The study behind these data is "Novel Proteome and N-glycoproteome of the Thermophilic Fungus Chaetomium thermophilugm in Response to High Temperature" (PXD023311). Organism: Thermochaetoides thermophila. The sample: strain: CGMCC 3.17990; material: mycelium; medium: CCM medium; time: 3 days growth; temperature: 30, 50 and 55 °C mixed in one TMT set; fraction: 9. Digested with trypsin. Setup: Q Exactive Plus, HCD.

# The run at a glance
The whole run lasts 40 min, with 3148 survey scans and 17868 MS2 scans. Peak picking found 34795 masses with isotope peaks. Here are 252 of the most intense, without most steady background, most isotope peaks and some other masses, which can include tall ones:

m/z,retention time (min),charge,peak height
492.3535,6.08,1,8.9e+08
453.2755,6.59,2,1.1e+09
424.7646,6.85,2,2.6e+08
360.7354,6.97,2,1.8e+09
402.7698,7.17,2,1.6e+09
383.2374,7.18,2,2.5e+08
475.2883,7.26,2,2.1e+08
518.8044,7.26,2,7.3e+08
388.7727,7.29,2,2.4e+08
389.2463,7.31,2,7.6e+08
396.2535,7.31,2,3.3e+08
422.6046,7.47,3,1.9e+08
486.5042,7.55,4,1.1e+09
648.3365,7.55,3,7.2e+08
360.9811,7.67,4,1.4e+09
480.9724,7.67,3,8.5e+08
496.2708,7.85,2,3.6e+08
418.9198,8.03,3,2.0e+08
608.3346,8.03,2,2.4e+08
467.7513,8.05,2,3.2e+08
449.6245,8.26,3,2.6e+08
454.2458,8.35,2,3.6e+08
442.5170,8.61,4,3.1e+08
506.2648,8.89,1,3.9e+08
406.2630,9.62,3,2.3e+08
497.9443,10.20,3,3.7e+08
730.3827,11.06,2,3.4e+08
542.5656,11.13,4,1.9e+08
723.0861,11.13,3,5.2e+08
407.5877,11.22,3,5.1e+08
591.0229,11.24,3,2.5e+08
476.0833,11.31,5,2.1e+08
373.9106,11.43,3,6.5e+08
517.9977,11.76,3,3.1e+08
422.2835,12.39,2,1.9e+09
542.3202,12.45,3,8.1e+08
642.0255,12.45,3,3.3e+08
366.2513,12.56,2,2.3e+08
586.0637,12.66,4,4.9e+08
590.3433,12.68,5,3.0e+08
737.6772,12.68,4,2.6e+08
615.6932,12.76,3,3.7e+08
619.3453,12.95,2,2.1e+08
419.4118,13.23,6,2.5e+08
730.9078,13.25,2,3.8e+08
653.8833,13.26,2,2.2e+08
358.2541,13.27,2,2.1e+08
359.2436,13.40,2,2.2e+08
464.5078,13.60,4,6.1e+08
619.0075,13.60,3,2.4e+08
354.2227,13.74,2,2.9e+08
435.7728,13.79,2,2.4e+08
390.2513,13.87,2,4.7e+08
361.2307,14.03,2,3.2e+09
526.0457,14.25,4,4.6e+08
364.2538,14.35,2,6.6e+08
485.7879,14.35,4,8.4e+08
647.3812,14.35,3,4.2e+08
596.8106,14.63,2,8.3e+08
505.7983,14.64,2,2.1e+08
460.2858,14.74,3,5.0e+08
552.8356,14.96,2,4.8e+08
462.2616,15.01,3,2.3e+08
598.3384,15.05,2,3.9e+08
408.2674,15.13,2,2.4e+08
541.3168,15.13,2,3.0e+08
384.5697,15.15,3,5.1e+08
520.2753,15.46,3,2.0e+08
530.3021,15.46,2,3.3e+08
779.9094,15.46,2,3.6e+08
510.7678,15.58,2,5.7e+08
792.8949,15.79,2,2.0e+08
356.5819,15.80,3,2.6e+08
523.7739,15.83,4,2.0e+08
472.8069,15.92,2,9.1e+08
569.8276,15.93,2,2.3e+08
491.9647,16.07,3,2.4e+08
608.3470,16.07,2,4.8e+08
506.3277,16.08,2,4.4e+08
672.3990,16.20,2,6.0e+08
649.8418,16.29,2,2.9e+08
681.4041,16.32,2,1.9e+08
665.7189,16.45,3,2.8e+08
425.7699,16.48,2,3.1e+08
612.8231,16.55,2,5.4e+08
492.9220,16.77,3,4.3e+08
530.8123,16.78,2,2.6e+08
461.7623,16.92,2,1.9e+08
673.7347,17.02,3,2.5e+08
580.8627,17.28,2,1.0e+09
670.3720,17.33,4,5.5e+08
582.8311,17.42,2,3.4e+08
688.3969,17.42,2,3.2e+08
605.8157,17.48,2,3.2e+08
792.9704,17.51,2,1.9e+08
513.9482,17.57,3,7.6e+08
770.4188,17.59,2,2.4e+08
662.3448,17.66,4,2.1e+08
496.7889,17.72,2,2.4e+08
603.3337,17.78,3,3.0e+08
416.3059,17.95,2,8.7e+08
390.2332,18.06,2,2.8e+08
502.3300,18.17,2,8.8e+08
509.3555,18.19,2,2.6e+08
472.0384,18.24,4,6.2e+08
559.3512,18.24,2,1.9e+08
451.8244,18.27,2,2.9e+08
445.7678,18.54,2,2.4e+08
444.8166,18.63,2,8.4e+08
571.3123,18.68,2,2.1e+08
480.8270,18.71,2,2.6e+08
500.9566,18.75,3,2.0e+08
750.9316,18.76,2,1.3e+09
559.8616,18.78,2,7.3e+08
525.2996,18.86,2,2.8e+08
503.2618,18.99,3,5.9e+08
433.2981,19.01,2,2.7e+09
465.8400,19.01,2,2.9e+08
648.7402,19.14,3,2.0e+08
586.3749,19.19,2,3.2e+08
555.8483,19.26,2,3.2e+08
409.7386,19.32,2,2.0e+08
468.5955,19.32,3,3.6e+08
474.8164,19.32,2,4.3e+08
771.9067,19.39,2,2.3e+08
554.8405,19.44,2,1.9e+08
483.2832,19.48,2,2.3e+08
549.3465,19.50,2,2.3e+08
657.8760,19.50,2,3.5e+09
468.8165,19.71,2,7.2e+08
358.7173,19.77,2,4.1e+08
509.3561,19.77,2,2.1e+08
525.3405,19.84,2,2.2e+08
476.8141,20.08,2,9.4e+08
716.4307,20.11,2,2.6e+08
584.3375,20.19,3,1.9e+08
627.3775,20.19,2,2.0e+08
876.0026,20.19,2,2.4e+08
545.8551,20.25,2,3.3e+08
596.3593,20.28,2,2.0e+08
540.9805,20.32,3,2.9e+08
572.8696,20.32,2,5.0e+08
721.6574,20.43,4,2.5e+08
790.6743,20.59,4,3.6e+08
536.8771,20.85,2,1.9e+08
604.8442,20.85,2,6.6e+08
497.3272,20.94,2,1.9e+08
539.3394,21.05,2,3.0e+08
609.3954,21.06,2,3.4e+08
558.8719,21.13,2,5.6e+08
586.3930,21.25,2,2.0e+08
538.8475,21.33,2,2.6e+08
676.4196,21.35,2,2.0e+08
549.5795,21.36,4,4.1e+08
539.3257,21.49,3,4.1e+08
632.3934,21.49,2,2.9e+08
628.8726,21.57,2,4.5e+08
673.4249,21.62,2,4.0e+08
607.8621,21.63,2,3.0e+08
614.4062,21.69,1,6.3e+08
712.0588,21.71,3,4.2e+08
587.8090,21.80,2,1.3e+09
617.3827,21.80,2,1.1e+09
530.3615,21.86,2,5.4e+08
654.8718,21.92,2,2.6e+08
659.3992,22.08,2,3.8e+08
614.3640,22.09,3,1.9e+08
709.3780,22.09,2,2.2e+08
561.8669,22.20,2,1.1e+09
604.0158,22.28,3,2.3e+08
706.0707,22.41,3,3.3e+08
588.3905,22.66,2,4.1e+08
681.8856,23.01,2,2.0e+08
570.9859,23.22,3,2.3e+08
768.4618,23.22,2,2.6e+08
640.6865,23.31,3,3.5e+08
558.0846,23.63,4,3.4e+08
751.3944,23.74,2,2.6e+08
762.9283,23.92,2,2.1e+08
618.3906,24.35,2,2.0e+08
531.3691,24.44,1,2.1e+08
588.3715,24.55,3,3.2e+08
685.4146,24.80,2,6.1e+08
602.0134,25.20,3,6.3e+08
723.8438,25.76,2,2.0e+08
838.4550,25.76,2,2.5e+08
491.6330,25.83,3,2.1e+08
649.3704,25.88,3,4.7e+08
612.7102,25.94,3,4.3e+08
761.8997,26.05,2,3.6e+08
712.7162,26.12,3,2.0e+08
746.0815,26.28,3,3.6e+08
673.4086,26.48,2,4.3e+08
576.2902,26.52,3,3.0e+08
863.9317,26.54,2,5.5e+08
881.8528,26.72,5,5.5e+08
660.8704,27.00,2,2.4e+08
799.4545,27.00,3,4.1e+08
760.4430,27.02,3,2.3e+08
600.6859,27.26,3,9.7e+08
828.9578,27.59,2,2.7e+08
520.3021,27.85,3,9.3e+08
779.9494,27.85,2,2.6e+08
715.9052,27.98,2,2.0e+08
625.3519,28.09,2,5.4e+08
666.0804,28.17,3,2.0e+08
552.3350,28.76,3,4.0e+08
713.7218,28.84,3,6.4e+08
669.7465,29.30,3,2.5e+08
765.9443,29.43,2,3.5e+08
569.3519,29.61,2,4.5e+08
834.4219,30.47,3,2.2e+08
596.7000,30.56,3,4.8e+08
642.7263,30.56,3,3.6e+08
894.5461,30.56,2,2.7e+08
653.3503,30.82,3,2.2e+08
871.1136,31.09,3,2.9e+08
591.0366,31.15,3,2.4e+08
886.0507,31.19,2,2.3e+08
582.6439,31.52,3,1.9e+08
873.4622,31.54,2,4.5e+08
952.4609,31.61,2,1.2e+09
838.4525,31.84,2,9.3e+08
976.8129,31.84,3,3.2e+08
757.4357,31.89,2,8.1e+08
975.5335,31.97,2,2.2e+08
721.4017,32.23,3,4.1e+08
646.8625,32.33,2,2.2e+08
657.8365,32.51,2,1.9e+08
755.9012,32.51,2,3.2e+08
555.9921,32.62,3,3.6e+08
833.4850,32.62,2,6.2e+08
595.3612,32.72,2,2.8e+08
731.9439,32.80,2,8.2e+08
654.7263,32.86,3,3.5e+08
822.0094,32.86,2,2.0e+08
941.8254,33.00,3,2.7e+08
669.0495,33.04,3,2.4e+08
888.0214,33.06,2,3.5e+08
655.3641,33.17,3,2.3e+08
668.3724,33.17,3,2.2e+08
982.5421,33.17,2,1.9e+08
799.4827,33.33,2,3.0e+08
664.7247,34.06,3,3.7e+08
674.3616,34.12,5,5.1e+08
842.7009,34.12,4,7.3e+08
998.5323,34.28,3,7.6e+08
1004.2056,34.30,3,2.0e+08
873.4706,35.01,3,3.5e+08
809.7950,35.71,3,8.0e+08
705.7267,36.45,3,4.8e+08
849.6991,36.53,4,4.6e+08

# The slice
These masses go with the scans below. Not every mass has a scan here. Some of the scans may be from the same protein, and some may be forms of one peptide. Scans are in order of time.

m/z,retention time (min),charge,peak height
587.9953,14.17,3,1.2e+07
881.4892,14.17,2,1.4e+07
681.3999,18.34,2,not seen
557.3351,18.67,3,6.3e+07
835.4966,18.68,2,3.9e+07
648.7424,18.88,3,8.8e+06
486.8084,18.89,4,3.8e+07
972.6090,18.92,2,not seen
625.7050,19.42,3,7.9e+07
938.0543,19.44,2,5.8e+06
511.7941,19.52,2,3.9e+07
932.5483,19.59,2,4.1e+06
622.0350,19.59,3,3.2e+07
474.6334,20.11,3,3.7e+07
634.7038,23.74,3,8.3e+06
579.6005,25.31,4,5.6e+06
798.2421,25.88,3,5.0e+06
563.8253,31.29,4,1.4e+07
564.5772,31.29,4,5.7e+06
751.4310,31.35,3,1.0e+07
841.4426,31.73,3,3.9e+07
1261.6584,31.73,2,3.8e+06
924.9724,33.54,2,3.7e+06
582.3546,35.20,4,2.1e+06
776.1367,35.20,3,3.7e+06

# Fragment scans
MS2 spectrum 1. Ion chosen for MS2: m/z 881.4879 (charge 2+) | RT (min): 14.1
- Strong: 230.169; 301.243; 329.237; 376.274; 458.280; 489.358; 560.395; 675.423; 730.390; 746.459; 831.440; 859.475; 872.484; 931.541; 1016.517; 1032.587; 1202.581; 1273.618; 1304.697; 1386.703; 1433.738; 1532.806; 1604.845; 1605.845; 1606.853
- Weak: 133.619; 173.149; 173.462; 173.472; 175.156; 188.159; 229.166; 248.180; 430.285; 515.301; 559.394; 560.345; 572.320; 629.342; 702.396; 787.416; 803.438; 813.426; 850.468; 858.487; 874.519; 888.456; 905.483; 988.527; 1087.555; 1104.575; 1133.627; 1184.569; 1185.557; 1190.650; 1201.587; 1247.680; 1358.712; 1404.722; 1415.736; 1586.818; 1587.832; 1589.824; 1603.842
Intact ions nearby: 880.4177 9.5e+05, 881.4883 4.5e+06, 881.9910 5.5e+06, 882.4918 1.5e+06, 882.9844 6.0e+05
Likeliest peptide: (tmt)-VEGGGTTGQADAIK(tmt)
P(correct): 99%
Source protein: Small ribosomal subunit protein uS9m (CTHT_0067870, G0SGX1, Chaetomium thermophilum)
Fragment ions:
560.395  y3
1202.581  b11
376.274  y1
230.169  whole tag
872.484  prec-H2O++
458.280  b2
1273.618  b12
329.237  b1
1433.738  y13
1304.697  y12
1386.703  b13
301.243  a1
1016.517  b9
931.541  y7
489.358  y2
831.440  b7
746.459  y5
1032.587  y8
730.390  b6
675.423  y4
515.301  b3
1087.555  b10
430.285  a2
888.456  b8
629.342  b5
572.320  b4
1190.650  y10
1247.680  y11
988.527  a9
702.396  a6
1133.627  y9
1415.736  y13-H2O
1184.569  b11-H2O
874.519  y6
1358.712  a13
1185.557  b11-NH3
813.426  b7-H2O

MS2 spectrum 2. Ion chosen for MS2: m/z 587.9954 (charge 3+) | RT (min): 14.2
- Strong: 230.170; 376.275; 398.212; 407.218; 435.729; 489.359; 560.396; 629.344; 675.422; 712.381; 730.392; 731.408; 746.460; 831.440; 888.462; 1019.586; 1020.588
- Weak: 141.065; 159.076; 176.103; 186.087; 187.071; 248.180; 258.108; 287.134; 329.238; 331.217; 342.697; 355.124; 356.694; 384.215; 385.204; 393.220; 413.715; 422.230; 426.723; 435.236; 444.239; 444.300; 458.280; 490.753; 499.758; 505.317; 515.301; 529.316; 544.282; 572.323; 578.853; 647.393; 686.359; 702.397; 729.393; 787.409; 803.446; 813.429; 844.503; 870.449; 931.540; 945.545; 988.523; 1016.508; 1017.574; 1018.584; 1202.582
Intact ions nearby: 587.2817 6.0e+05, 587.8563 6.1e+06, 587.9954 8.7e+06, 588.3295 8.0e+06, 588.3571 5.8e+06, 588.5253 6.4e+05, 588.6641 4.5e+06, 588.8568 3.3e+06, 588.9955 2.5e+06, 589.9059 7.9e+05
The same neutral mass as scan 1, at another charge and at about the same time. The peaks in common include that scan's b8, b11, y1, y2, y3, y4, y5 and y7.
Likeliest peptide: (tmt)-VEGGGTTGQADAIK(tmt)
P(correct): 99%
Source protein: Small ribosomal subunit protein uS9m (CTHT_0067870, G0SGX1, Chaetomium thermophilum)
Fragment ions:
376.275  y1
675.422  y4
489.359  y2
560.396  y3
730.392  b6
746.460  y5
831.440  b7
629.344  b5
230.170  whole tag
888.462  b8
712.381  b6-H2O
186.087  int. GQ
572.323  b4
813.429  b7-H2O
702.397  a6
458.280  b2
159.076  int. GT
287.134  int. TGQ
803.446  a7
329.238  b1
515.301  b3
870.449  b8-H2O
187.071  int. EG
931.540  y7
258.108  int. ADA
1202.582  b11
141.065  int. GT-H2O

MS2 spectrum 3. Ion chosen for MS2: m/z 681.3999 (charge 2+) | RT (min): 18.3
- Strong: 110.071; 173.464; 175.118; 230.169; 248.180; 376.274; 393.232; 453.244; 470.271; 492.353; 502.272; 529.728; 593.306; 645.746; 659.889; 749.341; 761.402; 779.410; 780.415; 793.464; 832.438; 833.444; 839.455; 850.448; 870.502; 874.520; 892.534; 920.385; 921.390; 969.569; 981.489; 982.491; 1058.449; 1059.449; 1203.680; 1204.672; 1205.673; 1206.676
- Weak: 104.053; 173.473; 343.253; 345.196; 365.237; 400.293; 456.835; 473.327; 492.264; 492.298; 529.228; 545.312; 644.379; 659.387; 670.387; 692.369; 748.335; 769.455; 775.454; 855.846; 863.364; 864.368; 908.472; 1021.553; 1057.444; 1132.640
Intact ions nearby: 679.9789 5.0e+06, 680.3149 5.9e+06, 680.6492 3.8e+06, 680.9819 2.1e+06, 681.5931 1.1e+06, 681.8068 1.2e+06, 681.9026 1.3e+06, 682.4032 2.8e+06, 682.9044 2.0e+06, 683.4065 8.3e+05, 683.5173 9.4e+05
Likeliest peptide: (tmt)-YVTVTVPPTR
P(correct): 99%
Source protein: phenylalanine--tRNA ligase (CTHT_0024970, G0S5P2, Chaetomium thermophilum)
Fragment ions:
230.169  whole tag
175.118  y1
453.244  y4-NH3
969.569  y9
393.232  b1
793.464  b5
870.502  y8
470.271  y4
874.520  b6-H2O
892.534  b6
492.298  b2
775.454  b5-H2O
365.237  a1
769.455  y7
670.387  y6
Probable second peptide in the scan: (tmt)-DFTVSAMHGDMDQAQR (3+), giving b2 492.264, y4 502.272, y6 748.335, b5 779.410, b6 850.448, y7 863.364, y8 920.385, b7 981.489, y9 1057.444

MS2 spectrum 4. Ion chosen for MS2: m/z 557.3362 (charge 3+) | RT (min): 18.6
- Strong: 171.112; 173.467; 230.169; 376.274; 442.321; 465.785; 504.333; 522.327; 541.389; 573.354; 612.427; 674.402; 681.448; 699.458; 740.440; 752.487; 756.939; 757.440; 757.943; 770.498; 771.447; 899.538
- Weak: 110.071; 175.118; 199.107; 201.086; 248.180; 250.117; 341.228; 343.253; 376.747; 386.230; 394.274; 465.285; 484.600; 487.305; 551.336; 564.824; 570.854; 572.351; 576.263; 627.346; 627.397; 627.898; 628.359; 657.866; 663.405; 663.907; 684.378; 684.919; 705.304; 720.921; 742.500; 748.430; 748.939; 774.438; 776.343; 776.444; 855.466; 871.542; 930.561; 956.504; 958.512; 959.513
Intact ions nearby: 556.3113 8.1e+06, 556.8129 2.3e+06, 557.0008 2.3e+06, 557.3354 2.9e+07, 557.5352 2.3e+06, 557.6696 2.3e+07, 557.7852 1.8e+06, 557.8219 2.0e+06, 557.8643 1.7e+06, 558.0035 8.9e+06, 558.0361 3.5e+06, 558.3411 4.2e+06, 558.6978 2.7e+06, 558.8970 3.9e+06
Likeliest peptide: (tmt)-DK(tmt)IDLPLNQR
P(correct): 99%
Source protein: Gamma-butyrobetaine hydroxylase-like protein (CTHT_0019990, G0S378, Chaetomium thermophilum)
Fragment ions:
465.785  b4++
740.440  y6
230.169  whole tag
522.327  b5++
663.907  y9++ M+1
175.118  y1
627.898  b7++ M+1
663.405  y9++
627.397  b7++
551.336  prec-H2O+++
855.466  y7
570.854  b6++
930.561  b4

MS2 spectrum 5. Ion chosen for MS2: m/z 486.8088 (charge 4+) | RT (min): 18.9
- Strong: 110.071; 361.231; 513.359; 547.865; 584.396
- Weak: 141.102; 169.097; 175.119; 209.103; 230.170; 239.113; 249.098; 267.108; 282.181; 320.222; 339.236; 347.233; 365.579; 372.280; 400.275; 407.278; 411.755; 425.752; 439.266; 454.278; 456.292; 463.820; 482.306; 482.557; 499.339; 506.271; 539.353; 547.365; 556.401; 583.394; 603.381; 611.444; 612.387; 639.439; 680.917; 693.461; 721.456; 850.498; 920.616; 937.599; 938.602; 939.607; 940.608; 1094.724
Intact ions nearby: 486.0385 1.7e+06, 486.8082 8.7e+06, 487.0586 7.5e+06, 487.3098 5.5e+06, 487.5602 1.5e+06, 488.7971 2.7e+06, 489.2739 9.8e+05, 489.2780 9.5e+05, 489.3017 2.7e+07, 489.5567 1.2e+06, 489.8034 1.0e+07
Likeliest peptide: (tmt)-GLLAHEPALK(tmt)PALR
P(correct): 99%
Source protein: Small ribosomal subunit protein uS9m (CTHT_0067870, G0SGX1, Chaetomium thermophilum)
Fragment ions:
547.865  y8++
584.396  b4
110.071  Imm-H
513.359  b3
361.231  b5++
612.387  y9++
425.752  b6++
456.292  y4
499.339  y7++
400.275  b2
603.381  y9-H2O++
175.119  y1
639.439  int. PALK(tmt)
230.170  whole tag
463.820  y6++
556.401  a4
721.456  b5
267.108  int. HE
482.306  prec-H2O++++
169.097  int. PA
482.557  prec-NH3++++
439.266  y4-NH3
407.278  y5++
539.353  y8-NH3++
454.278  y10+++
850.498  b6
239.113  int. HE-CO
249.098  int. HE-H2O
680.917  y10++
372.280  a2
141.102  int. PA-CO
365.579  y8+++
693.461  a5
282.181  int. PAL
209.103  int. AH
1094.724  y8

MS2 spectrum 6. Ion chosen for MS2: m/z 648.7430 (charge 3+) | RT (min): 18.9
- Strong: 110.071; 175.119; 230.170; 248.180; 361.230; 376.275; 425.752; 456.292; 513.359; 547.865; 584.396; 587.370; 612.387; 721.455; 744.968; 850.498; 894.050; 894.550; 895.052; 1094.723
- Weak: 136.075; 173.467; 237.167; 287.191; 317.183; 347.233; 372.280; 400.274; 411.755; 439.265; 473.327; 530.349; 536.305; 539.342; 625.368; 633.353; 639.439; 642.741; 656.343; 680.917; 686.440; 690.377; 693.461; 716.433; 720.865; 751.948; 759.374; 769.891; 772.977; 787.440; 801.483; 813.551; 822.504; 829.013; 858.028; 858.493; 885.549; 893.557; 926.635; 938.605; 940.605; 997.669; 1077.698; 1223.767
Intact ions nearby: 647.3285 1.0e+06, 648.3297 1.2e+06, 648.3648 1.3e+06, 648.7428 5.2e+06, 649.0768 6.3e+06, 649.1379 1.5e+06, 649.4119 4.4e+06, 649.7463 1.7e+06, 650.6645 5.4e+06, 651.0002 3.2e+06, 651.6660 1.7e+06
Same neutral mass as scan 5, in a different charge state and at about the same time. The peaks in common include scan 5's b6, b6++, y1, y4, y8, y8++, y9++ and y10++.
Likeliest peptide: (tmt)-GLLAHEPALK(tmt)PALR
P(correct): 99%
Source protein: Small ribosomal subunit protein uS9m (CTHT_0067870, G0SGX1, Chaetomium thermophilum)
Fragment ions:
547.865  y8++
584.396  b4
1094.723  y8
850.498  b6
110.071  Imm-H
230.170  whole tag
425.752  b6++
361.230  b5++
721.455  b5
513.359  b3
175.119  y1
744.968  b10++
456.292  y4
612.387  y9++
400.274  b2
639.439  int. PALK(tmt)
1223.767  y9
642.741  prec-H2O+++
1077.698  y8-NH3
829.013  b12++
680.917  y10++
885.549  b13++
822.504  a6
716.433  y11++
693.461  a5
772.977  y12++
926.635  y6
813.551  y5
997.669  y7
372.280  a2
439.265  y4-NH3
287.191  b1

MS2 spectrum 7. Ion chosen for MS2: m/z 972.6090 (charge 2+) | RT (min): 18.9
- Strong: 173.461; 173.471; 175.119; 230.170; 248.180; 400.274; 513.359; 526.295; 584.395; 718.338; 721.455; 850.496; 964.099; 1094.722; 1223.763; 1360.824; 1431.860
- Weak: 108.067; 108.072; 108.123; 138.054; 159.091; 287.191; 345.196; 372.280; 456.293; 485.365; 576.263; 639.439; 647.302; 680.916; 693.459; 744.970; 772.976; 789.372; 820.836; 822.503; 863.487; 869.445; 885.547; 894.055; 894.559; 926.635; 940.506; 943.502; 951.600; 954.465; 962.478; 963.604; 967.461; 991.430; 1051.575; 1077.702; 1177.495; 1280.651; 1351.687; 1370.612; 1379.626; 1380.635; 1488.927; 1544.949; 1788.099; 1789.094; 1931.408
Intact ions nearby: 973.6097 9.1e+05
The same neutral mass as scan 5, at another charge and at about the same time. The peaks in common include scan 5's b3, b4, b5, b6, y1, y4, y8 and y10++.
Likeliest peptide: (tmt)-GLLAHEPALK(tmt)PALR
P(correct): 99%
Source protein: Small ribosomal subunit protein uS9m (CTHT_0067870, G0SGX1, Chaetomium thermophilum)
Fragment ions:
1094.722  y8
584.395  b4
850.496  b6
513.359  b3
1360.824  y10
964.099  prec-NH3++
230.170  whole tag
1223.763  y9
1431.860  y11
721.455  b5
400.274  b2
175.119  y1
456.293  y4
963.604  prec-H2O++
1544.949  y12
372.280  a2
822.503  a6
744.970  b10++
485.365  a3
772.976  y12++
693.459  a5
287.191  b1
680.916  y10++
1488.927  b10
926.635  y6
639.439  int. PALK(tmt)
885.547  b13++
1077.702  y8-NH3

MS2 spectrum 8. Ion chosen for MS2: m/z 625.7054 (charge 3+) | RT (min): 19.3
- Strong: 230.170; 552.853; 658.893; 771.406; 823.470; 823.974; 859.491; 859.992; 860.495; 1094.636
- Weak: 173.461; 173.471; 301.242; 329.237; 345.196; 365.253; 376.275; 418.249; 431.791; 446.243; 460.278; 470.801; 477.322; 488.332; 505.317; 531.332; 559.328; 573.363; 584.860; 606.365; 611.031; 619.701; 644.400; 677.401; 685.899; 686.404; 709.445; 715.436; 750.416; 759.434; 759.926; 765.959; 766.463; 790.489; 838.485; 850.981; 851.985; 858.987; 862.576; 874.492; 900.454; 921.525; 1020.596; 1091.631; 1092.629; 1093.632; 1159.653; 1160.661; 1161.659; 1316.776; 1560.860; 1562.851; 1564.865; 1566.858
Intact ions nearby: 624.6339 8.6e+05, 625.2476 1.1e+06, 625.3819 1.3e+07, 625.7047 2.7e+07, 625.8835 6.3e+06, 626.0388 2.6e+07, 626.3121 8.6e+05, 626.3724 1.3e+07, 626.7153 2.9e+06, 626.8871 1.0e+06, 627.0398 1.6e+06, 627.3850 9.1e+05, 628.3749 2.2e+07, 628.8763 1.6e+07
Likeliest peptide: (tmt)-DTLPDELK(tmt)EK(tmt)
P(correct): 99%
Source protein: Gamma-butyrobetaine hydroxylase-like protein (CTHT_0019990, G0S378, Chaetomium thermophilum)
Fragment ions:
230.170  whole tag
552.853  y5++
658.893  y7++
771.406  b5
376.275  y1
559.328  b3
766.463  y9++ M+1
619.701  prec-H2O+++
446.243  b2
345.196  b1
765.959  y9++
900.454  b6
488.332  y4++
505.317  y2
715.436  y8++
686.404  b8++ M+1
531.332  a3
431.791  y3++
685.899  b8++
1316.776  y7
418.249  a2
750.416  b9++
862.576  y3
Probable second peptide in the scan: (tmt)-VMLAETK(tmt) (2+), giving b2 460.278, y2 477.322, b3 573.363, y3 606.365, b4 644.400, y4 677.401, y5 790.489, b6 874.492, y6 921.525

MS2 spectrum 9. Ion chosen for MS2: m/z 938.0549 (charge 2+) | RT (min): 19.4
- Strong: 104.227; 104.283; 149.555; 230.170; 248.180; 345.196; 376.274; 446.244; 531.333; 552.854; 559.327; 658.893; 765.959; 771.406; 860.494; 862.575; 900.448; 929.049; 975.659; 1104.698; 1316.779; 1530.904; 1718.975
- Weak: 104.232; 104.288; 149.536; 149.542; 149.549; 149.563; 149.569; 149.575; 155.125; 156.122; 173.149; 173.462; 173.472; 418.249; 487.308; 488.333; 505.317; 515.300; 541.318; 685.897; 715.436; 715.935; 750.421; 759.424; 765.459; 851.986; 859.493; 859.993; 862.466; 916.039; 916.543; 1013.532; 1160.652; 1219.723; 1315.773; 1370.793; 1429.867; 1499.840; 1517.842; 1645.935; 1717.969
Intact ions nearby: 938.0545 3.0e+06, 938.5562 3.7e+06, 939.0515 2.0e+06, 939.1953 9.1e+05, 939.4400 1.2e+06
Same neutral mass as scan 8, at another charge and at about the same time. Shared peaks include that scan's y1, y2, y3, y5++, y7, y7++, y8++ and y9++.
Likeliest peptide: (tmt)-DTLPDELK(tmt)EK(tmt)
P(correct): 99%
Source protein: Gamma-butyrobetaine hydroxylase-like protein (CTHT_0019990, G0S378, Chaetomium thermophilum)
Fragment ions:
1316.779  y7
559.327  b3
230.170  whole tag
446.244  b2
658.893  y7++
1104.698  y5
771.406  b5
929.049  prec-H2O++
345.196  b1
765.959  y9++
376.274  y1
531.333  a3
552.854  y5++
1530.904  y9
900.448  b6
975.659  y4
862.575  y3
750.421  b9++
418.249  a2
505.317  y2
1429.867  y8
1499.840  b9
1219.723  y6
541.318  b3-H2O
685.897  b8++
1370.793  b8
1013.532  b7
715.935  y8++ M+1
715.436  y8++
487.308  y2-H2O

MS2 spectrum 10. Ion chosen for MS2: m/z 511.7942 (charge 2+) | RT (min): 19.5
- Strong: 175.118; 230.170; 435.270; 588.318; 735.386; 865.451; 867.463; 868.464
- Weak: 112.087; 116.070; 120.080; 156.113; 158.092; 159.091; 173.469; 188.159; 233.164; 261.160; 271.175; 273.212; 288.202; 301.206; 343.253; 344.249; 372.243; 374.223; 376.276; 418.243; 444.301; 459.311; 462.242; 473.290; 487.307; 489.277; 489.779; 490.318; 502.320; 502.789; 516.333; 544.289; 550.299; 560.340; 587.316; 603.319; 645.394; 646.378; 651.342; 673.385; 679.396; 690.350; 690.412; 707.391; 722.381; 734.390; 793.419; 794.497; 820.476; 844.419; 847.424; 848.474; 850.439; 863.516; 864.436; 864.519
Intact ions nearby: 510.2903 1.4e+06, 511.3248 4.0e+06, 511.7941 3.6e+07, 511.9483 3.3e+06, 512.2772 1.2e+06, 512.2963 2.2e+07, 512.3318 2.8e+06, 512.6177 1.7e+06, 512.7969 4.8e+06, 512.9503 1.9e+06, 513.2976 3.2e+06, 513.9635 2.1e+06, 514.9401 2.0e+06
Likeliest peptide: (tmt)-AATDFLR
P(correct): 99%
Source protein: Importin N-terminal domain-containing protein (CTHT_0061850, G0SFF4, Chaetomium thermophilum)
Fragment ions:
588.318  b4
435.270  y3
735.386  b5
175.118  y1
230.170  whole tag
120.080  Imm-F
848.474  b6
722.381  y6
271.175  y2-NH3
158.092  y1-NH3
301.206  b1
707.391  a5
372.243  b2
473.290  b3
820.476  a6
273.212  a1
288.202  y2
418.243  y3-NH3
502.789  prec-H2O++
112.087  Imm-R-NH3
233.164  int. FL-CO
651.342  y5
550.299  y4
261.160  int. FL
344.249  a2

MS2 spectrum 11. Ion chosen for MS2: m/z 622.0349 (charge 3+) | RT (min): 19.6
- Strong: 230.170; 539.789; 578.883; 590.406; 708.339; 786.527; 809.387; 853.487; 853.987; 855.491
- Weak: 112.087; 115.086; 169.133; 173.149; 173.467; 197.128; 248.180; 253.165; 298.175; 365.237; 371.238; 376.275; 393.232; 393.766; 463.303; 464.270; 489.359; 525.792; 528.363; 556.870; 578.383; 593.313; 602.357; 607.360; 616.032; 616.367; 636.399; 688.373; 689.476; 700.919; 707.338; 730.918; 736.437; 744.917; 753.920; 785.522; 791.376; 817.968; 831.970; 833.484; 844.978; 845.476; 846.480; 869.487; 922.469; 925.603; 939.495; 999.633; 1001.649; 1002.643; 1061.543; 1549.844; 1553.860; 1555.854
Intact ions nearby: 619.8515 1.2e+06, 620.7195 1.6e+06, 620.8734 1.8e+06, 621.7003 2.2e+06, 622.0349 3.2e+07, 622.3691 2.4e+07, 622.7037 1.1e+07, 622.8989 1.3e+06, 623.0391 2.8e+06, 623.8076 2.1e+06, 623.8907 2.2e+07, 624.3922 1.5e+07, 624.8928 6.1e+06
Likeliest peptide: (tmt)-YAEDTLRPVTIK(tmt)
P(correct): 99%
Source protein: Uncharacterized protein (CTHT_0033440, G0S5S4, Chaetomium thermophilum)
Fragment ions:
578.883  y8++
708.339  b4
786.527  y5
539.789  b7++
230.170  whole tag
590.406  y3
809.387  b5
376.275  y1
736.437  y11++
593.313  b3
489.359  y2
636.399  y9++
393.232  b1
1061.543  b7-NH3
922.469  b6
464.270  b2
689.476  y4
169.133  int. PV-CO
616.367  prec-H2O+++ M+1
463.303  y6-NH3++
700.919  y10++
365.237  a1
393.766  y5++
791.376  b5-H2O
197.128  int. PV
925.603  y6-NH3
616.032  prec-H2O+++
744.917  b11++
371.238  int. TLR
528.363  y7++
688.373  b10++
112.087  Imm-R-NH3
298.175  int. PVT

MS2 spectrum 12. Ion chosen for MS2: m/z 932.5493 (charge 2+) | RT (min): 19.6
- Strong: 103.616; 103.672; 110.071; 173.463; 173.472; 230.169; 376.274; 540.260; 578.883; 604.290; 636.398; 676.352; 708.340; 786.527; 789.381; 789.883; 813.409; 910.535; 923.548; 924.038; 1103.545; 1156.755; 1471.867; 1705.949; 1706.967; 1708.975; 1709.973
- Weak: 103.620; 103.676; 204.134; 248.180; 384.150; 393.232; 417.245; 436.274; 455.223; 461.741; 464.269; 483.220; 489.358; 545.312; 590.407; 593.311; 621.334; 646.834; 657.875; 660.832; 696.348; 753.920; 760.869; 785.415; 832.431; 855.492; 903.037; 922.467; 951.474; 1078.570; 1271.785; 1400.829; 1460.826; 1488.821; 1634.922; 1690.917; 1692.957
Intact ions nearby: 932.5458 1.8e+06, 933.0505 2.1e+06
The same neutral mass as scan 11, in a different charge state and at about the same time. Recurring here: that scan's b4, b6, y1, y2, y3, y5, y8++ and y9++.
Likeliest peptide: (tmt)-YAEDTLRPVTIK(tmt)
P(correct): 99%
Source protein: Uncharacterized protein (CTHT_0033440, G0S5S4, Chaetomium thermophilum)
Fragment ions:
924.038  prec-NH3++
230.169  whole tag
376.274  y1
578.883  y8++
786.527  y5
708.340  b4
923.548  prec-H2O++
1156.755  y8
1471.867  y11
636.398  y9++
393.232  b1
590.407  y3
1078.570  b7
1488.821  b11
1400.829  y10
593.311  b3
1271.785  y9
489.358  y2
1460.826  a11
436.274  a2
464.269  b2
922.467  b6

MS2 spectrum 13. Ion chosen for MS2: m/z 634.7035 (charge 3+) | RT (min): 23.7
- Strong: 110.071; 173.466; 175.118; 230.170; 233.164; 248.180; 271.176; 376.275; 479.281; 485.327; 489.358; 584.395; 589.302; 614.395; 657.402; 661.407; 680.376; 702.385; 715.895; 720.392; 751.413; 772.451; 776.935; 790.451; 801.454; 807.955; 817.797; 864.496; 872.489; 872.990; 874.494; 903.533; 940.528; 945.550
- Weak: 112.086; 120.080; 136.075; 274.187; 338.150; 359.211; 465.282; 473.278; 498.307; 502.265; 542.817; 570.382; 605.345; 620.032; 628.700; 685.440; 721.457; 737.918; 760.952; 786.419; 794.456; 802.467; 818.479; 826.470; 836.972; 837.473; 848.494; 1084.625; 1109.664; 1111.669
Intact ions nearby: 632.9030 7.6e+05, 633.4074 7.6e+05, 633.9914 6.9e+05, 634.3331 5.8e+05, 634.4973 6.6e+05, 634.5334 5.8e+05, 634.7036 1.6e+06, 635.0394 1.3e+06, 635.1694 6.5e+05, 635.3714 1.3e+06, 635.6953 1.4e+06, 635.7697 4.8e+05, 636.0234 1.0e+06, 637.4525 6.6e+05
Likeliest peptide: (tmt)-ETELVRPYAAAAILR
P(correct): 99%
Source protein: phenylalanine--tRNA ligase (CTHT_0024970, G0S5P2, Chaetomium thermophilum)
Fragment ions:
945.550  y9
751.413  b12++
807.955  b13++
175.118  y1
230.170  whole tag
715.895  b11++
479.281  b6++
702.385  b4
589.302  b3
772.451  y14++
864.496  b14++
657.402  y12++
801.454  b5
680.376  b10++
614.395  y6
940.528  b6-NH3
271.176  y2-NH3
685.440  y7
359.211  b1
848.494  y8
473.278  y9++
136.075  Imm-Y
628.700  prec-H2O+++
542.817  y10-NH3++
1084.625  y10-NH3
112.086  Imm-R-NH3

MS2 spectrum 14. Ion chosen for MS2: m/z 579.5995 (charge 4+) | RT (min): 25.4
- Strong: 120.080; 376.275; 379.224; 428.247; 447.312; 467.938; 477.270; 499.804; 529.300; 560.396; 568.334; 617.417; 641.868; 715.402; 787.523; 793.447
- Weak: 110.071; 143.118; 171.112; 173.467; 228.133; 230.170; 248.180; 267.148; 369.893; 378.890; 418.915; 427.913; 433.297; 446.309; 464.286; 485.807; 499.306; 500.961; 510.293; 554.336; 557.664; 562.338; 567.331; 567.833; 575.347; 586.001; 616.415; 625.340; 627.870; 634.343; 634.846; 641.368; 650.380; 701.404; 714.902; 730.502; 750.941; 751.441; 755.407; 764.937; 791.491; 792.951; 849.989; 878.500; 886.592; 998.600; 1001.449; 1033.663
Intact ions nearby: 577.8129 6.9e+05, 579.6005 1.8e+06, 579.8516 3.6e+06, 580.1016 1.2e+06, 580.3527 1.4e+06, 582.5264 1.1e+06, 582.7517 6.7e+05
Likeliest peptide: (tmt)-K(tmt)NPEAHFFVGLGLAK(tmt)
P(correct): 99%
Source protein: Metallo-beta-lactamase domain-containing protein (CTHT_0035210, G0S6Q4, Chaetomium thermophilum)
Fragment ions:
568.334  b6++
617.417  y4
447.312  y2
379.224  b6+++
499.804  b5++
428.247  b7+++
641.868  b7++
120.080  Imm-F
787.523  y6
376.275  y1
477.270  b8+++
715.402  b8++
793.447  b10++
529.300  b10+++
560.396  y3
110.071  Imm-H
230.170  whole tag
730.502  y5
464.286  b4++
886.592  y7
510.293  b9+++
764.937  b9++
143.118  int. GL-CO
878.500  b12++
586.001  b12+++
998.600  b5
171.112  int. GL
1033.663  y8
849.989  b11++
575.347  prec-NH3++++
228.133  int. GLG

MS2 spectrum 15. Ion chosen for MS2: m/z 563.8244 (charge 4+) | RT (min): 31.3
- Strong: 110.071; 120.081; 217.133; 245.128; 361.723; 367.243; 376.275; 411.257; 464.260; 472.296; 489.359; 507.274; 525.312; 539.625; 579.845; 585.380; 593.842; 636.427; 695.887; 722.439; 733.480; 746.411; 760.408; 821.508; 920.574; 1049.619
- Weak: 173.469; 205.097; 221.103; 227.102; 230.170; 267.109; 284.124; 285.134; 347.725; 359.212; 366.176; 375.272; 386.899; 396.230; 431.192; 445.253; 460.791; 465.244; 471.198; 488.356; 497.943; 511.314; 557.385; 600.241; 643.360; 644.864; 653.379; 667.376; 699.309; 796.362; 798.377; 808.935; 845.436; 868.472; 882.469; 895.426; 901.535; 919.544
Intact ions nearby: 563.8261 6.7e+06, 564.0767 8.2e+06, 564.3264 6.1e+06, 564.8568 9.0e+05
Likeliest peptide: (tmt)-EILHVVEHFGEPFIK(tmt)
P(correct): 99%
Source protein: Importin N-terminal domain-containing protein (CTHT_0061850, G0SFF4, Chaetomium thermophilum)
Fragment ions:
489.359  y2
376.275  y1
733.480  y4
636.427  y3
760.408  b11++
585.380  b3
110.071  Imm-H
593.842  b8++
361.723  b4++
525.312  b7++
120.081  Imm-F
367.243  y4++
217.133  int. PF-CO
539.625  b12+++
695.887  b10++
722.439  b4
1049.619  b7
507.274  b11+++
472.296  b2
411.257  b5++
245.128  int. PF
821.508  b5
920.574  b6
464.260  b10+++
667.376  b9++
460.791  b6++
230.170  whole tag
919.544  y6
471.198  int. EHFG
359.212  b1
396.230  b8+++
882.469  b13++
366.176  int. VEH
267.109  int. EH
227.102  int. EP
808.935  b12++
284.124  int. GEP
465.244  int. HVVE
205.097  int. FG
445.253  b9+++
431.192  int. FGEP
285.134  int. HF
557.385  a3
901.535  y6-H2O

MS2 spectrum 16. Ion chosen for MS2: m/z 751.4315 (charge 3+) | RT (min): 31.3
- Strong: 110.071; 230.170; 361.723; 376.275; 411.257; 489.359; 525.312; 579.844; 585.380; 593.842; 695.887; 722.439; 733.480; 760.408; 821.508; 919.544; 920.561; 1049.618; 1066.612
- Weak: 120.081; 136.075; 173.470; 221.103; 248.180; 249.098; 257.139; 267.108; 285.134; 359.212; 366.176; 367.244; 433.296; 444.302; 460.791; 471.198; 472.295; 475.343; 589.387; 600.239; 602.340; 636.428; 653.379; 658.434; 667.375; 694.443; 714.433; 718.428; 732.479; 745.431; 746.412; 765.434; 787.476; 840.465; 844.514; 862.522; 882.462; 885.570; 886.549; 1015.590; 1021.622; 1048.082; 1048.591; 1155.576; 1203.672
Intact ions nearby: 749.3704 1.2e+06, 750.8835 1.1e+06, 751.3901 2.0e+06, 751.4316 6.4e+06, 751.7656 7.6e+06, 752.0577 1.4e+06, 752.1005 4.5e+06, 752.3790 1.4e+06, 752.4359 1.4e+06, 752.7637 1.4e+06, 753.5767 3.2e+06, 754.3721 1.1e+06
Same neutral mass as scan 15, at another charge and at about the same time. Shared peaks include that scan's b11++, b13++, y1, y2, y3, y4, y4++ and y6.
Likeliest peptide: (tmt)-EILHVVEHFGEPFIK(tmt)
P(correct): 99%
Source protein: Importin N-terminal domain-containing protein (CTHT_0061850, G0SFF4, Chaetomium thermophilum)
Fragment ions:
733.480  y4
919.544  y6
376.275  y1
722.439  b4
110.071  Imm-H
1049.618  b7
593.842  b8++
361.723  b4++
525.312  b7++
760.408  b11++
821.508  b5
1066.612  y7
585.380  b3
411.257  b5++
230.170  whole tag
695.887  b10++
489.359  y2
667.375  b9++
602.340  y8++
460.791  b6++
862.522  y5
471.198  int. EHFG
472.295  b2
636.428  y3
267.108  int. EH
120.081  Imm-F
1203.672  y8
882.462  b13++
359.212  b1
694.443  a4
285.134  int. HF
257.139  int. HF-CO
745.431  prec-H2O+++
366.176  int. VEH
1021.622  a7
367.244  y4++
249.098  int. EH-H2O
444.302  a2
844.514  y5-H2O

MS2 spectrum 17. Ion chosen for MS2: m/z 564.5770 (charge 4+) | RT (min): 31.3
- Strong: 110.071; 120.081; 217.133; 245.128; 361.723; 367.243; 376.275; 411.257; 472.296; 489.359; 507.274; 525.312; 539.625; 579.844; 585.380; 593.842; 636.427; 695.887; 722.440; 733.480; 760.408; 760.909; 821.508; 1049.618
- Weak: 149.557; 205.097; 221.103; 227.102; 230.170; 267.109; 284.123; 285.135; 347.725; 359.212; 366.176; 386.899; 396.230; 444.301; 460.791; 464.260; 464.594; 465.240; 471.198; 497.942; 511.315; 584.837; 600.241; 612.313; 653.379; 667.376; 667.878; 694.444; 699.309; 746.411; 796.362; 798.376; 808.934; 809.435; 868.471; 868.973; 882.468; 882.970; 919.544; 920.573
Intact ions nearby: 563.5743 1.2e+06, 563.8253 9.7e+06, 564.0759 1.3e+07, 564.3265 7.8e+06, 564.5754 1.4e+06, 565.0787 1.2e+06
Likeliest peptide: (tmt)-EILHVVEHFGEPFIK(tmt) as its M+3 isotope
P(correct): 99%
Source protein: Importin N-terminal domain-containing protein (CTHT_0061850, G0SFF4, Chaetomium thermophilum)
Fragment ions:
489.359  y2
376.275  y1
733.480  y4
585.380  b3
110.071  Imm-H
636.427  y3
760.909  b11++ M+1
760.408  b11++
593.842  b8++
361.723  b4++
525.312  b7++
120.081  Imm-F
217.133  int. PF-CO
367.243  y4++
722.440  b4
1049.618  b7
539.625  b12+++
507.274  b11+++
695.887  b10++
472.296  b2
411.257  b5++
245.128  int. PF
821.508  b5
920.573  b6
464.594  b10+++ M+1
464.260  b10+++
667.878  b9++ M+1
460.791  b6++
667.376  b9++
919.544  y6
230.170  whole tag
359.212  b1
471.198  int. EHFG
396.230  b8+++
882.970  b13++ M+1
366.176  int. VEH
809.435  b12++ M+1
227.102  int. EP
267.109  int. EH
284.123  int. GEP
808.934  b12++
882.468  b13++
694.444  a4
444.301  a2
205.097  int. FG
285.135  int. HF
584.837  b8-H2O++

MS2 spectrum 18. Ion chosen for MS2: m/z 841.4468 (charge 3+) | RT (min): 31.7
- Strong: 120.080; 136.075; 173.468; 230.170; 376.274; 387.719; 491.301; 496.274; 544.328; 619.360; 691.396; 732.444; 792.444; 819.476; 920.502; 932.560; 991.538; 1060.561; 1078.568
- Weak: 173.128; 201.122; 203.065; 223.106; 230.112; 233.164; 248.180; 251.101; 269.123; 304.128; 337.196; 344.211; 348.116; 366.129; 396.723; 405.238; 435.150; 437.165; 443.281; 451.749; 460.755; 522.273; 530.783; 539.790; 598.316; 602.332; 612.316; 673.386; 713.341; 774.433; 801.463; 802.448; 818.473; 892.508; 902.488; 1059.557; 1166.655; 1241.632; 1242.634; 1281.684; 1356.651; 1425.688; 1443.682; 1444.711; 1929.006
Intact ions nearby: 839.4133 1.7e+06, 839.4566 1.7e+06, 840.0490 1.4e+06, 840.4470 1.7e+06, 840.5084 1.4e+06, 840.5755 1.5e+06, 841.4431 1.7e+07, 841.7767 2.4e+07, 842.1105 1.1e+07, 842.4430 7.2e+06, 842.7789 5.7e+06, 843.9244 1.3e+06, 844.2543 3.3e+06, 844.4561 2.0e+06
Likeliest peptide: (tmt)-NVTFTQASYDSFISLQDK(tmt)
P(correct): 90%
Source protein: phenylalanine--tRNA ligase (CTHT_0024970, G0S5P2, Chaetomium thermophilum)
Fragment ions:
819.476  y5
619.360  y3
376.274  y1
491.301  y2
991.538  b7
920.502  b6
691.396  b4
792.444  b5
932.560  y6
1078.568  b8
136.075  Imm-Y
732.444  y4
120.080  Imm-F
1060.561  b8-H2O
544.328  b3
230.170  whole tag
1356.651  b10
1425.688  b11-H2O
366.129  int. SYD
443.281  b2
602.332  y3-NH3
1443.682  b11
348.116  int. SYD-H2O
902.488  b6-H2O
223.106  int. SY-CO
1166.655  y8
774.433  b5-H2O
1281.684  y9
230.112  int. TQ
892.508  a6
201.122  int. VT
203.065  int. DS
173.128  int. VT-CO
251.101  int. SY
673.386  b4-H2O
802.448  y5-NH3
801.463  y5-H2O
344.211  b1
1242.634  b9 M+1
437.165  int. ASYD
1241.632  b9

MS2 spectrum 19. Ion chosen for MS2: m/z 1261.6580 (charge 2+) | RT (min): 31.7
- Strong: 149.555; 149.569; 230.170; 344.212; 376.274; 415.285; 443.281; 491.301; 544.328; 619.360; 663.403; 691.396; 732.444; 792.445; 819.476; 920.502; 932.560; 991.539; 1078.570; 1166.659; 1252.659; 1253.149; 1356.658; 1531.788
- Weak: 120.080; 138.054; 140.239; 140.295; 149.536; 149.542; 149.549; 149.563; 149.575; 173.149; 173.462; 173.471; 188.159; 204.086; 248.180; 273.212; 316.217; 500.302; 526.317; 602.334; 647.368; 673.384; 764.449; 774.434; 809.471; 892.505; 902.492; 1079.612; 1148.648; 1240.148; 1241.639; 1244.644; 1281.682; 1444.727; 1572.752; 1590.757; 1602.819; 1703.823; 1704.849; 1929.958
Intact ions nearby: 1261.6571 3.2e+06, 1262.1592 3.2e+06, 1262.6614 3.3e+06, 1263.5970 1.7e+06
The same neutral mass as scan 18, at another charge and at about the same time. Shared peaks include that scan's y1, y2, y3, y4, y5, y6, y8 and y9.
Likeliest peptide: (tmt)-NVTFTQASYDSFISLQDK(tmt)
P(correct): 99%
Source protein: phenylalanine--tRNA ligase (CTHT_0024970, G0S5P2, Chaetomium thermophilum)
Fragment ions:
376.274  y1
230.170  whole tag
344.212  b1
819.476  y5
544.328  b3
443.281  b2
691.396  b4
920.502  b6
619.360  y3
991.539  b7
1166.659  y8
792.445  b5
415.285  a2
1253.149  prec-NH3++
732.444  y4
491.301  y2
1356.658  b10
1078.570  b8
932.560  y6
1252.659  prec-H2O++
663.403  a4
1531.788  y11
1281.682  y9
673.384  b4-H2O
1602.819  y12
892.505  a6
316.217  a1
902.492  b6-H2O
526.317  b3-H2O
602.334  y3-NH3
774.434  b5-H2O
764.449  a5
120.080  Imm-F
1241.639  b9
1590.757  b12
1572.752  b12-H2O
1148.648  y8-H2O

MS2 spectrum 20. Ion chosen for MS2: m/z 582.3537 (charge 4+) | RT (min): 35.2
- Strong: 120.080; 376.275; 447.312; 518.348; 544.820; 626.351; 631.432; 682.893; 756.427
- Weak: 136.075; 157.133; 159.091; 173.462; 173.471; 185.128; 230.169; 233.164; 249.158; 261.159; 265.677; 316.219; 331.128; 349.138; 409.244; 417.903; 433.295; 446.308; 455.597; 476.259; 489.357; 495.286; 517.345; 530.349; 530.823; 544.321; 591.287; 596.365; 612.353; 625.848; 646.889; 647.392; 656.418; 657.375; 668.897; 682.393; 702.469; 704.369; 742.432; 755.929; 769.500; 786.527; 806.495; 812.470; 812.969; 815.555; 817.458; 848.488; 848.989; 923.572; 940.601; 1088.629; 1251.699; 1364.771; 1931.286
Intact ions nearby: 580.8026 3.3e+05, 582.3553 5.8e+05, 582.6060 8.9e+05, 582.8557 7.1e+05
Likeliest peptide: (tmt)-DK(tmt)DTAVYLFLAIAAK(tmt)
P(correct): 99%
Source protein: Importin N-terminal domain-containing protein (CTHT_0061850, G0SFF4, Chaetomium thermophilum)
Fragment ions:
682.893  b8++
756.427  b9++
626.351  b7++
518.348  y3
447.312  y2
120.080  Imm-F
544.820  b6++
376.275  y1
631.432  y4
812.969  b10++
702.469  y5
848.989  b11++ M+1
848.488  b11++
136.075  Imm-Y
157.133  int. LA-CO
185.128  int. LA
495.286  b5++
230.169  whole tag
409.244  b3++
261.159  int. LF
1088.629  b6
815.555  y6
1251.699  b7
233.164  int. LF-CO
1364.771  b8
316.219  y4++

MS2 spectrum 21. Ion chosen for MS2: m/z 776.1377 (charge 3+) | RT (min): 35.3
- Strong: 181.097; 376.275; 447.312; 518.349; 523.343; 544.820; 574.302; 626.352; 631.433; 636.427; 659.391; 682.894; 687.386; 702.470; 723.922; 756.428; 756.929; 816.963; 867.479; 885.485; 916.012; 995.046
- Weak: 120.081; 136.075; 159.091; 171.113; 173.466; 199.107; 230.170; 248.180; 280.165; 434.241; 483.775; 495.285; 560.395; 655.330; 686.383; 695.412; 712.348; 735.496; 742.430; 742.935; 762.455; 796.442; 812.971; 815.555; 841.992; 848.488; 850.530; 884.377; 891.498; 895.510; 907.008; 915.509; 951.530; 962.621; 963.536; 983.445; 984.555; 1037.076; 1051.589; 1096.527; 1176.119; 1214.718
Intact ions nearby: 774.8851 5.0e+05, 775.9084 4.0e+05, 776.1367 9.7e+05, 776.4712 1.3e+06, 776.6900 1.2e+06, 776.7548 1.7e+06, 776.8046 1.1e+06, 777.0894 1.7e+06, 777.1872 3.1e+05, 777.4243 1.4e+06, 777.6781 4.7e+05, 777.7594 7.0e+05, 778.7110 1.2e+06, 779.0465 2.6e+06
Same neutral mass as scan 20, in a different charge state and at about the same time. Recurring here: that scan's b10++, b11++, y1, y2, y3, y4, y5 and y6.
Likeliest peptide: (tmt)-DK(tmt)DTAVYLFLAIAAK(tmt)
P(correct): 99%
Source protein: Importin N-terminal domain-containing protein (CTHT_0061850, G0SFF4, Chaetomium thermophilum)
Fragment ions:
682.894  b8++
376.275  y1
626.352  b7++
447.312  y2
756.929  b9++ M+1
756.428  b9++
518.349  y3
702.470  y5
631.433  y4
544.820  b6++
230.170  whole tag
812.971  b10++
120.081  Imm-F
848.488  b11++
815.555  y6
962.621  y7
495.285  b5++
136.075  Imm-Y

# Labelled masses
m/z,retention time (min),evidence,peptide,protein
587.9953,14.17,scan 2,(tmt)-VEGGGTTGQADAIK(tmt),Small ribosomal subunit protein uS9m (G0SGX1)
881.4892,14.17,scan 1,(tmt)-VEGGGTTGQADAIK(tmt),Small ribosomal subunit protein uS9m (G0SGX1)
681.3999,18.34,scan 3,(tmt)-YVTVTVPPTR,phenylalanine--tRNA ligase (G0S5P2)
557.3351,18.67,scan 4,(tmt)-DK(tmt)IDLPLNQR,Gamma-butyrobetaine hydroxylase-like protein (G0S378)
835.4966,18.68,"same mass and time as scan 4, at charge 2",(tmt)-DK(tmt)IDLPLNQR,Gamma-butyrobetaine hydroxylase-like protein (G0S378)
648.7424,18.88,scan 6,(tmt)-GLLAHEPALK(tmt)PALR,Small ribosomal subunit protein uS9m (G0SGX1)
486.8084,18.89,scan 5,(tmt)-GLLAHEPALK(tmt)PALR,Small ribosomal subunit protein uS9m (G0SGX1)
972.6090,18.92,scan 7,(tmt)-GLLAHEPALK(tmt)PALR,Small ribosomal subunit protein uS9m (G0SGX1)
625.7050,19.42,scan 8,(tmt)-DTLPDELK(tmt)EK(tmt),Gamma-butyrobetaine hydroxylase-like protein (G0S378)
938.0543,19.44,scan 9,(tmt)-DTLPDELK(tmt)EK(tmt),Gamma-butyrobetaine hydroxylase-like protein (G0S378)
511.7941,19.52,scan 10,(tmt)-AATDFLR,Importin N-terminal domain-containing protein (G0SFF4)
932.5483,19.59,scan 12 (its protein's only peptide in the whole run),(tmt)-YAEDTLRPVTIK(tmt),Uncharacterized protein (G0S5S4) (rests on one peptide)
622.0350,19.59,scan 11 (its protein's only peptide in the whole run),(tmt)-YAEDTLRPVTIK(tmt),Uncharacterized protein (G0S5S4) (rests on one peptide)
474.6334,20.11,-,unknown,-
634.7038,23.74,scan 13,(tmt)-ETELVRPYAAAAILR,phenylalanine--tRNA ligase (G0S5P2)
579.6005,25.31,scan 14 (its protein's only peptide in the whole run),(tmt)-K(tmt)NPEAHFFVGLGLAK(tmt),Metallo-beta-lactamase domain-containing protein (G0S6Q4) (rests on one peptide)
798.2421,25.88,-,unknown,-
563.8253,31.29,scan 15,(tmt)-EILHVVEHFGEPFIK(tmt),Importin N-terminal domain-containing protein (G0SFF4)
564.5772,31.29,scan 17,(tmt)-EILHVVEHFGEPFIK(tmt) as its M+3 isotope,Importin N-terminal domain-containing protein (G0SFF4)
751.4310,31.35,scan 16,(tmt)-EILHVVEHFGEPFIK(tmt),Importin N-terminal domain-containing protein (G0SFF4)
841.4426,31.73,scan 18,(tmt)-NVTFTQASYDSFISLQDK(tmt),phenylalanine--tRNA ligase (G0S5P2)
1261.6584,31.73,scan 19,(tmt)-NVTFTQASYDSFISLQDK(tmt),phenylalanine--tRNA ligase (G0S5P2)
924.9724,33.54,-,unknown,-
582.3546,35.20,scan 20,(tmt)-DK(tmt)DTAVYLFLAIAAK(tmt),Importin N-terminal domain-containing protein (G0SFF4)
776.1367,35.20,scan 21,(tmt)-DK(tmt)DTAVYLFLAIAAK(tmt),Importin N-terminal domain-containing protein (G0SFF4)

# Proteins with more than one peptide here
- Scans 1, 2, 5, 6 and 7: 2 peptides of Small ribosomal subunit protein uS9m (CTHT_0067870, G0SGX1, Chaetomium thermophilum). These scans cover residues 256-269 and 275-288 of its 319 residues.
- Scans 3, 13, 18 and 19: 3 peptides of phenylalanine--tRNA ligase (CTHT_0024970, G0S5P2, Chaetomium thermophilum). These scans cover residues 104-136 and 338-347 of its 604 residues.
- Scans 4, 8 and 9: 2 peptides of Gamma-butyrobetaine hydroxylase-like protein (CTHT_0019990, G0S378, Chaetomium thermophilum). These scans cover residues 122-131 and 560-569 of its 617 residues.
- Scans 10, 15, 16, 17, 20 and 21: 3 peptides of Importin N-terminal domain-containing protein (CTHT_0061850, G0SFF4, Chaetomium thermophilum). These scans cover residues 167-181, 381-387 and 418-432 of its 958 residues.